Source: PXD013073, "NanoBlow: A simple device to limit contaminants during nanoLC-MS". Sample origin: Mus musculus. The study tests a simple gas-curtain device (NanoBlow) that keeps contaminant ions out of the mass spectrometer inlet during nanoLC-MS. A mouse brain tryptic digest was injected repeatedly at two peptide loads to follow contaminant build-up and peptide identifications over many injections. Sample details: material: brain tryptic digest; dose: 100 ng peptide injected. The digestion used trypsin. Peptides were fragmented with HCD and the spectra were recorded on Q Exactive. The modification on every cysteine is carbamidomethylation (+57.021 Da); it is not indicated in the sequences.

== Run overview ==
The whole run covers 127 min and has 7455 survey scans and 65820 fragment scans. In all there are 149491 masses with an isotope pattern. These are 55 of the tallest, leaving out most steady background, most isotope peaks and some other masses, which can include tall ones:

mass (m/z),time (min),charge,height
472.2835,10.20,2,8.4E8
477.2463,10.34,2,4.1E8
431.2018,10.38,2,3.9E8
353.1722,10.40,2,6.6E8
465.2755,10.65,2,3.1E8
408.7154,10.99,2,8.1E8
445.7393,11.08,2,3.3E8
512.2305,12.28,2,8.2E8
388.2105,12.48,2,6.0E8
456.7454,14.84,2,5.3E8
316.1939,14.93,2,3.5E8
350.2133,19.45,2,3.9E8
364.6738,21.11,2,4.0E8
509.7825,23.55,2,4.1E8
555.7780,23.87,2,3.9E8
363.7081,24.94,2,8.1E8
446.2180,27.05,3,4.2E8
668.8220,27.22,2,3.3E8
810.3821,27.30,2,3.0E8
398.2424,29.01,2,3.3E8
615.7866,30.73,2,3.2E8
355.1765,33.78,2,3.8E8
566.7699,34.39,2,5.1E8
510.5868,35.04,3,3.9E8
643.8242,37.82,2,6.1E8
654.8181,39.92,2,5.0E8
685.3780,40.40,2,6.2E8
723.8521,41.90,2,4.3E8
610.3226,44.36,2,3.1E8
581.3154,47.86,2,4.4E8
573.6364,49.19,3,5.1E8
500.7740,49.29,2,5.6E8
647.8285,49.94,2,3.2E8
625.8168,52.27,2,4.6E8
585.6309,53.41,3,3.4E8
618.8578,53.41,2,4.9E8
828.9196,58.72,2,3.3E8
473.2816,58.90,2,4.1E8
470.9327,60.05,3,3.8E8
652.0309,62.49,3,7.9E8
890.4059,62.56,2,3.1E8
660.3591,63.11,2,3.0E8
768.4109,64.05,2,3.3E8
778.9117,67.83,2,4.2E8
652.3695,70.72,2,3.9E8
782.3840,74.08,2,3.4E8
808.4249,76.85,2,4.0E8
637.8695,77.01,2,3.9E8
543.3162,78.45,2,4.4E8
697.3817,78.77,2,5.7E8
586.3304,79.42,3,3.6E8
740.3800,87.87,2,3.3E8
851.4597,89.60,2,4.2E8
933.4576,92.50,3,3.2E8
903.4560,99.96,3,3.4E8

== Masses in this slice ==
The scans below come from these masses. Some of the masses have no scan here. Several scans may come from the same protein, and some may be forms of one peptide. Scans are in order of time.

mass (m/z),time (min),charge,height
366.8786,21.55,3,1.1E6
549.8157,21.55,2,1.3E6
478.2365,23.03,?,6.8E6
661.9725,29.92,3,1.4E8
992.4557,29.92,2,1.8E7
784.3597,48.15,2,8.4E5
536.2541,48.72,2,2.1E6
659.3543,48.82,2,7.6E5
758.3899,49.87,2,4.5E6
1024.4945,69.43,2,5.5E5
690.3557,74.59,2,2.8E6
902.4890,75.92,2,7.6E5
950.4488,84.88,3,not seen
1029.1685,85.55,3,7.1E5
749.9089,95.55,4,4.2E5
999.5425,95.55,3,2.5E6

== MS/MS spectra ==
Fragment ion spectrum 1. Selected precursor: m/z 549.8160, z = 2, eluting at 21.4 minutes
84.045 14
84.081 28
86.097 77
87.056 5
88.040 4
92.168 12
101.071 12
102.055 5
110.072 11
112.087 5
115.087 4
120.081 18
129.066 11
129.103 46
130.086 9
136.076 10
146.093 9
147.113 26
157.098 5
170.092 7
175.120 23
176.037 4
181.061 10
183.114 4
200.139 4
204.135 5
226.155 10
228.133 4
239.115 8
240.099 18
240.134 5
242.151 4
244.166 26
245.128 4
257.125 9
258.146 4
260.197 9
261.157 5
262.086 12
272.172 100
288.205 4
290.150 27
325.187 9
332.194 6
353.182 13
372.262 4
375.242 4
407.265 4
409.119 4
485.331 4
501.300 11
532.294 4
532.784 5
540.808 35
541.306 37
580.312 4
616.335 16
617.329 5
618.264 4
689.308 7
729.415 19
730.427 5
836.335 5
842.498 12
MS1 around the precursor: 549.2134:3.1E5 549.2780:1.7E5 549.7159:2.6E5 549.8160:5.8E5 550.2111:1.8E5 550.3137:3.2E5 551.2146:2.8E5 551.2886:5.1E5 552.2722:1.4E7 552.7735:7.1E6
Fragment annotation:
147.113 → y1
244.166 → y2
372.262 → y3
501.300 → y4
616.335 → y5
729.415 → y6
842.498 → y7
257.125 → b2
129.103 → y1-H2O
130.086 → y1-NH3
226.155 → y2-H2O
242.151 → y4-H2O²⁺
239.115 → b2-H2O
240.099 → b2-NH3
353.182 → b3-NH3
580.312 → b5-H2O
101.071 → a1
540.808 → prec-H2O²⁺
541.306 → prec-NH3²⁺
240.134 → int. EK-H2O
258.146 → int. EK
84.045 → imm(E-H2O)
84.081 → imm(K-NH3)
86.097 → imm(L/I)
88.040 → imm(D)
102.055 → imm(E)
Possible identities:
1. QQILDEKPK (confidence 99%)
Probable co-eluting peptide: NM[Oxidation]M[Oxidation]AACDPR (2+), giving y1 175.120, b2 262.086, y2 272.172, b3 409.119, y5 618.264, y6 689.308, y7 836.335

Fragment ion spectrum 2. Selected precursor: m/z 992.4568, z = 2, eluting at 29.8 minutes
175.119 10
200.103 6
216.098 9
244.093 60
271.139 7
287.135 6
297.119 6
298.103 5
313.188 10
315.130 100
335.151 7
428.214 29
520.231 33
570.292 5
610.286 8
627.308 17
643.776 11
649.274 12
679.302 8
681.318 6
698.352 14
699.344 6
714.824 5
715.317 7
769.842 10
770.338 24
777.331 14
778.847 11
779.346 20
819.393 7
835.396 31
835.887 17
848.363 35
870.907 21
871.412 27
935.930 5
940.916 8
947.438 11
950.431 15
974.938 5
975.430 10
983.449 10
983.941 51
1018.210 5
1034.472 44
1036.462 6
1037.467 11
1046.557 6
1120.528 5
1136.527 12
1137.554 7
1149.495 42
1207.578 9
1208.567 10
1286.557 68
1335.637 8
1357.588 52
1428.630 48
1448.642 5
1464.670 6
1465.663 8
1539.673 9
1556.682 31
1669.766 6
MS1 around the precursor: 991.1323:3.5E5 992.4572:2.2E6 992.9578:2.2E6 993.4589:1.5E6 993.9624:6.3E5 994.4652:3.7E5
Fragment annotation:
175.119 → y1
335.151 → y2
520.231 → y4
649.274 → y5
777.331 → y6
848.363 → y7
947.438 → y8
1034.472 → y9
1149.495 → y10
1286.557 → y11
643.776 → y11²⁺
1357.588 → y12
679.302 → y12²⁺
1428.630 → y13
714.824 → y13²⁺
1556.682 → y14
778.847 → y14²⁺
1669.766 → y15
870.907 → y16²⁺
244.093 → b2
315.130 → b3
428.214 → b4
627.308 → b6
698.352 → b7
835.396 → b8
950.431 → b9
1037.467 → b10
1136.527 → b11
1207.578 → b12
1335.637 → b13
1464.670 → b14
1539.673 → y14-NH3
769.842 → y14-H2O²⁺
770.338 → y14-NH3²⁺
297.119 → b3-H2O
298.103 → b3-NH3
610.286 → b6-NH3
681.318 → b7-NH3
216.098 → a2
287.135 → a3
983.449 → prec-H2O²⁺
983.941 → prec-NH3²⁺
200.103 → int. QA
271.139 → int. QAA
313.188 → int. AIQ
779.346 → y14²⁺+i
871.412 → y16²⁺+i
1465.663 → b14+i
Possible identities:
1. NEAIQAAHDSVAQEGQCR (confidence 99%)

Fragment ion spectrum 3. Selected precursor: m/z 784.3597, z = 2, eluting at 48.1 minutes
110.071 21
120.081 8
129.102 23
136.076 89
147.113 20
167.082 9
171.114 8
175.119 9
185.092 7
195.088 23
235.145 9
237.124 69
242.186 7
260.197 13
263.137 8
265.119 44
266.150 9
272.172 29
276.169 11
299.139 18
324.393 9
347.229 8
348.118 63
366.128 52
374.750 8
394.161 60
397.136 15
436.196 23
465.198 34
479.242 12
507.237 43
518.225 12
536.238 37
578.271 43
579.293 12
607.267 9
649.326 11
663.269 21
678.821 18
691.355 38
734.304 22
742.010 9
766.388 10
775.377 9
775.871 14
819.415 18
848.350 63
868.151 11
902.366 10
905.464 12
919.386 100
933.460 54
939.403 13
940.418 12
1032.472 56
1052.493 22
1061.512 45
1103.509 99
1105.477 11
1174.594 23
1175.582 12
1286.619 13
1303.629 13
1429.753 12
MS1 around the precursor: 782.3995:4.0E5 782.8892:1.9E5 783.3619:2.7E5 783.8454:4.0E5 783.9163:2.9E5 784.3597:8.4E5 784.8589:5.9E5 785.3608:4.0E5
Fragment annotation:
175.119 → y1
272.172 → y2
663.269 → y5
734.304 → y6
848.350 → y7
919.386 → y8
1032.472 → y9
1103.509 → y10
366.128 → b3
465.198 → b4
536.238 → b5
649.326 → b6
902.366 → y8-NH3
348.118 → b3-H2O
518.225 → b5-H2O
171.114 → int. VA
235.145 → int. YV-CO
263.137 → int. YV
136.076 → imm(Y)
Possible identities:
1. DSYVAIANACCAPR (confidence 99%)
Probable co-eluting peptide: TYELQNQLAACTR (2+), giving b2 265.119, y2 276.169, b3 394.161, y3 436.196, y4 507.237, y5 578.271, y6 691.355, y7 819.415, y8 933.460, y9 1061.512, y10 1174.594

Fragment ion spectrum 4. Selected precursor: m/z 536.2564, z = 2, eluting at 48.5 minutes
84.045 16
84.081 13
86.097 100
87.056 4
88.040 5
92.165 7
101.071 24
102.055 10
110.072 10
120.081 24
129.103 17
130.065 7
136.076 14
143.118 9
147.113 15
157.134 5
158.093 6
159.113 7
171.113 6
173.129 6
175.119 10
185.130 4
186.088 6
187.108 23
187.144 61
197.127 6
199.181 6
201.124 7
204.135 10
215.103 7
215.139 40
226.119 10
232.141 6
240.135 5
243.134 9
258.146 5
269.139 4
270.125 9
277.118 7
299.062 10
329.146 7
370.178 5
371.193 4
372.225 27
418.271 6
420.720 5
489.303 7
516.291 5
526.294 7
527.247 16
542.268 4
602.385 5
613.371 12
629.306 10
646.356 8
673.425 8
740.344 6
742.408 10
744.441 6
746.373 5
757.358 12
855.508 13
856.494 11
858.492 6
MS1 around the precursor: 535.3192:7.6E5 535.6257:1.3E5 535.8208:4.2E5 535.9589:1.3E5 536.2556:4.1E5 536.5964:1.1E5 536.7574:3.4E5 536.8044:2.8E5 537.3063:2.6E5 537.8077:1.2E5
Fragment annotation:
175.119 → y1
232.141 → y2
542.268 → y4
629.306 → y5
757.358 → y6
158.093 → y1-NH3
740.344 → y6-NH3
370.178 → y6-H2O²⁺
101.071 → a1
527.247 → prec-H2O²⁺
84.045 → imm(Q-NH3)
120.081 → imm(F)
136.076 → imm(Y)
Possible identities:
1. QWQSYFGR (confidence 99%)

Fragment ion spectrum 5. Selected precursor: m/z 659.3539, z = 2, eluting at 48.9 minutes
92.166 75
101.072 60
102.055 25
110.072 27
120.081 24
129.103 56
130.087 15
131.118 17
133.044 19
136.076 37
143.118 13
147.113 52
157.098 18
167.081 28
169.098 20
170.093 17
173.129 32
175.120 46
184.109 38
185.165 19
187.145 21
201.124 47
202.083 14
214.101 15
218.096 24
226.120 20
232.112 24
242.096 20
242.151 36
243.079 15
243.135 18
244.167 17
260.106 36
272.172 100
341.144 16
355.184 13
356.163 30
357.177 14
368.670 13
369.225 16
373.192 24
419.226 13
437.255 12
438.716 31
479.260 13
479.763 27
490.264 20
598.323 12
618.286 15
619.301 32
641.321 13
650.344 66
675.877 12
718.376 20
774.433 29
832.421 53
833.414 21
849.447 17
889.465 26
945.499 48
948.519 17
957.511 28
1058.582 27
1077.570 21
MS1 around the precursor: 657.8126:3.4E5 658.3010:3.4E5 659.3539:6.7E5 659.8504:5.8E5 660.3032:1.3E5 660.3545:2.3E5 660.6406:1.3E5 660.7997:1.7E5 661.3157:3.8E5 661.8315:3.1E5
Fragment annotation:
147.113 → y1
419.226 → y4
490.264 → y5
619.301 → y6
718.376 → y7
832.421 → y8
945.499 → y9
1058.582 → y10
260.106 → b2
373.192 → b3
129.103 → y1-H2O
130.087 → y1-NH3
201.124 → y2-NH3
242.096 → b2-H2O
243.079 → b2-NH3
355.184 → b3-H2O
356.163 → b3-NH3
101.072 → a1
232.112 → a2
650.344 → prec-H2O²⁺
102.055 → imm(E)
Possible identities:
1. QMLLNVEANSAK (confidence 99%)

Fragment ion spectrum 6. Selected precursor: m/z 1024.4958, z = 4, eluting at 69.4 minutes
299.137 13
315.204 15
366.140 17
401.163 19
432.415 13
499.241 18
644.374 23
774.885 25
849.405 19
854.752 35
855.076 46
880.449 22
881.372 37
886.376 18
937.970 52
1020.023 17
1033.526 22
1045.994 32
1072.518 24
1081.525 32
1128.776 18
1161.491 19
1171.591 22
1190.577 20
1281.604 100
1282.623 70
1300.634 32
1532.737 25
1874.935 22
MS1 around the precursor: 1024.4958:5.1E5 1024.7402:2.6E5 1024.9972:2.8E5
Fragment annotation:
315.204 → y3
1874.935 → y18
937.970 → y18²⁺
1045.994 → y20²⁺
1081.525 → y21²⁺
1281.604 → y25²⁺
854.752 → y25³⁺
1072.518 → b10
1171.591 → b11
1300.634 → b12
1532.737 → b14
880.449 → y17-H2O²⁺
1282.623 → b12-H2O
299.137 → int. PNS
Possible identities:
1. IELPNSTSTEVEMTPSSEASEPVQNGNLSHNIEAADAPK as its M+1 isotope (confidence 60%)
2. something unlisted (confidence 40%)

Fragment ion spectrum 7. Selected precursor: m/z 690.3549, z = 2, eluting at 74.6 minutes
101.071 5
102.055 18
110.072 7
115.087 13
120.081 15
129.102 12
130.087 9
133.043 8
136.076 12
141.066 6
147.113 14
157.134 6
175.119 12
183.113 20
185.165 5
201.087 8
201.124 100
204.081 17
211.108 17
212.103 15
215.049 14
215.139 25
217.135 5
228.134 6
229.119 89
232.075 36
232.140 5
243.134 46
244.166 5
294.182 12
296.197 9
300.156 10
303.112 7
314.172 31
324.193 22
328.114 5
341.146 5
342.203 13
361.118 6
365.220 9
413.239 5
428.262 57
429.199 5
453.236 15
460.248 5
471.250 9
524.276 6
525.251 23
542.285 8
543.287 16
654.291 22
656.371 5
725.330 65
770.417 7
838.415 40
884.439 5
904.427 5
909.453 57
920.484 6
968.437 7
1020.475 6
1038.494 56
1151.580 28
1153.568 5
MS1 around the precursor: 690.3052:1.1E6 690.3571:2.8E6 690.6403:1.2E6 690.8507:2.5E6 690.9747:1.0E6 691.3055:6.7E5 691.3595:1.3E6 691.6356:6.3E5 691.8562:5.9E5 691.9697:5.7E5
Fragment annotation:
147.113 → y1
294.182 → y2
365.220 → y3
525.251 → y4
654.291 → y5
725.330 → y6
838.415 → y7
909.453 → y8
1038.494 → y9
1151.580 → y10
229.119 → b2
342.203 → b3
471.250 → b4
542.285 → b5
129.102 → y1-H2O
130.087 → y1-NH3
1020.475 → y9-H2O
211.108 → b2-H2O
324.193 → b3-H2O
453.236 → b4-H2O
524.276 → b5-H2O
102.055 → a1
201.124 → a2
201.087 → int. EA
204.081 → int. CA-CO
215.139 → int. IE-CO
232.075 → int. CA
243.134 → int. IE
314.172 → int. IEA
361.118 → int. AEC
413.239 → int. VIEA
120.081 → imm(F)
133.043 → imm(C(cam))
Possible identities:
1. EVIEAIAECAFK (confidence 99%)

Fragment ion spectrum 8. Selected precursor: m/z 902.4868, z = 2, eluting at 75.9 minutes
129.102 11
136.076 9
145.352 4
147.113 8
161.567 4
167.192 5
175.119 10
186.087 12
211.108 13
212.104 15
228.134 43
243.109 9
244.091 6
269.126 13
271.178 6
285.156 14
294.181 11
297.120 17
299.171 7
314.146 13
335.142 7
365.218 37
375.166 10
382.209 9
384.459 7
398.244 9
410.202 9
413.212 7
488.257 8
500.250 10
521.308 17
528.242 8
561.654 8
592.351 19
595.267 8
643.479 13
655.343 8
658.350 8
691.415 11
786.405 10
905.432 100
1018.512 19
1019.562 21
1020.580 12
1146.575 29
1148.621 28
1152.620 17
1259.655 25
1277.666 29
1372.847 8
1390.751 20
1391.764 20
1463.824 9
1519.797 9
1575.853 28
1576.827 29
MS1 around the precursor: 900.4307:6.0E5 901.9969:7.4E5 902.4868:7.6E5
Fragment annotation:
147.113 → y1
294.181 → y2
365.218 → y3
521.308 → y5
592.351 → y6
691.415 → y7
1148.621 → y11
1277.666 → y12
1390.751 → y13
1575.853 → y16
228.134 → b2
285.156 → b3
413.212 → b5
655.343 → b7
129.102 → y1-H2O
1259.655 → y12-H2O
211.108 → b2-NH3
186.087 → int. GGA
243.109 → int. QGG
299.171 → int. GGAL
314.146 → int. QGGA
1391.764 → y13+i
Possible identities:
1. VQGGALEESQLVAGVAFK as its M+1 isotope (confidence 90%)

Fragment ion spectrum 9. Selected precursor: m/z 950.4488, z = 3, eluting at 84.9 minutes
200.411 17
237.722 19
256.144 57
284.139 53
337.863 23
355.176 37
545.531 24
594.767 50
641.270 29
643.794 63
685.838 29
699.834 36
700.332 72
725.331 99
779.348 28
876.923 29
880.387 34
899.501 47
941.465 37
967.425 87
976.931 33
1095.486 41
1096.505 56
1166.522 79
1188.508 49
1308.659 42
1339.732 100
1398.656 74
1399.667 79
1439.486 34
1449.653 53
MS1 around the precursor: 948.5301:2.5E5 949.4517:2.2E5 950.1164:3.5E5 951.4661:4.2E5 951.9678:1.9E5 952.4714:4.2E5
Fragment annotation: no ion series assigned
Possible identities: unknown

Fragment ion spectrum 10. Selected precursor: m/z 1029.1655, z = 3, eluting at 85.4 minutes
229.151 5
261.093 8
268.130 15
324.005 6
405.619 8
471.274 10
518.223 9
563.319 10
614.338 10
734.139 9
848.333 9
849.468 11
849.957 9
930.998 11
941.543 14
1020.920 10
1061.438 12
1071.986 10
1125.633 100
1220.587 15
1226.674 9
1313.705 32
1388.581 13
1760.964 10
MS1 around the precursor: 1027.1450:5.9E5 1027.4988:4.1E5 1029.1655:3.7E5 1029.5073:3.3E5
Fragment annotation:
941.543 → y9
471.274 → y9²⁺
1125.633 → y11
563.319 → y11²⁺
1226.674 → y12
1313.705 → y13
849.468 → y17²⁺
848.333 → b8
1061.438 → b11
1388.581 → b14
Possible identities:
1. DTSSNDIN[Deamidated]GGVEPTPSTVSTPSPSADLLGLR (confidence 50%)
2. DTSSN[Deamidated]DINGGVEPTPSTVSTPSPSADLLGLR (confidence 10%)
3. something unlisted (confidence 40%)

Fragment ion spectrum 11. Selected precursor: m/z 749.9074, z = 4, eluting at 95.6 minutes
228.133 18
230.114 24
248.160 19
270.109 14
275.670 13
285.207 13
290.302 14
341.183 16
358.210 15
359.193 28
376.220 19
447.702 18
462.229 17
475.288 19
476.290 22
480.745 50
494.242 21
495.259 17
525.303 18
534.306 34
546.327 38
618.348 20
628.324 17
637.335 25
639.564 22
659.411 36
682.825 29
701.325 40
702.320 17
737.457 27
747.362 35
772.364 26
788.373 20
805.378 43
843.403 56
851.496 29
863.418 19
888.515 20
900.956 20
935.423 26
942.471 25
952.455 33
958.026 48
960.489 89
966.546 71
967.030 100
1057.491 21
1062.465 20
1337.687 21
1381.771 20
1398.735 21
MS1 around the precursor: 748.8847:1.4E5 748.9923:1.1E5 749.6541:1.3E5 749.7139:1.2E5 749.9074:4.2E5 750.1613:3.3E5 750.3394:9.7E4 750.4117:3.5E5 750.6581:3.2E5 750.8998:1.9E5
Fragment annotation:
248.160 → y2
376.220 → y3
475.288 → y4
546.327 → y5
659.411 → y6
888.515 → y8
966.546 → y18²⁺
805.378 → b7
952.455 → b8
358.210 → y3-H2O
359.193 → y3-NH3
958.026 → y18-NH3²⁺
935.423 → b8-NH3
270.109 → int. PGD
534.306 → int. PTVVH
Possible identities:
1. TSVQFQNFLPTVVHPGDLQTQLAVQTK (confidence 90%)

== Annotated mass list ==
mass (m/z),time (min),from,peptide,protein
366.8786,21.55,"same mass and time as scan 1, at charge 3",QQILDEKPK,Plcb1
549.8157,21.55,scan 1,QQILDEKPK,Plcb1
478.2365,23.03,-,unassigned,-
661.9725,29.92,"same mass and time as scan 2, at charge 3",NEAIQAAHDSVAQEGQCR,Uchl1
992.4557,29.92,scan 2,NEAIQAAHDSVAQEGQCR,Uchl1
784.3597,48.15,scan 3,DSYVAIANACCAPR,Slc32a1
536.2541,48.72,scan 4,QWQSYFGR,Scai
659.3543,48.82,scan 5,QMLLNVEANSAK,Fsd1
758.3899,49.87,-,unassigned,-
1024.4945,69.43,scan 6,IELPNSTSTEVEMTPSSEASEPVQNGNLSHNIEAADAPK as its M+1 isotope (uncertain),"Slc24a2, if the peptide is right"
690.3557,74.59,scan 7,EVIEAIAECAFK,Plcb1
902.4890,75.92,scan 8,VQGGALEESQLVAGVAFK as its M+1 isotope,Cct7
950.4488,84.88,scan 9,unassigned,-
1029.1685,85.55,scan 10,DTSSNDIN[Deamidated]GGVEPTPSTVSTPSPSADLLGLR (uncertain),"Ap2a1, if the peptide is right"
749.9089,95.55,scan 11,TSVQFQNFLPTVVHPGDLQTQLAVQTK,Ap2a1
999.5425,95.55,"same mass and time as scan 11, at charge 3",TSVQFQNFLPTVVHPGDLQTQLAVQTK,Ap2a1

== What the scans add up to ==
- Scans 1 and 7: 2 peptides of 1-phosphatidylinositol 4,5-bisphosphate phosphodiesterase beta-1 (Plcb1, Q9Z1B3). These scans cover residues 390-401 and 1133-1141 of its 1216 residues.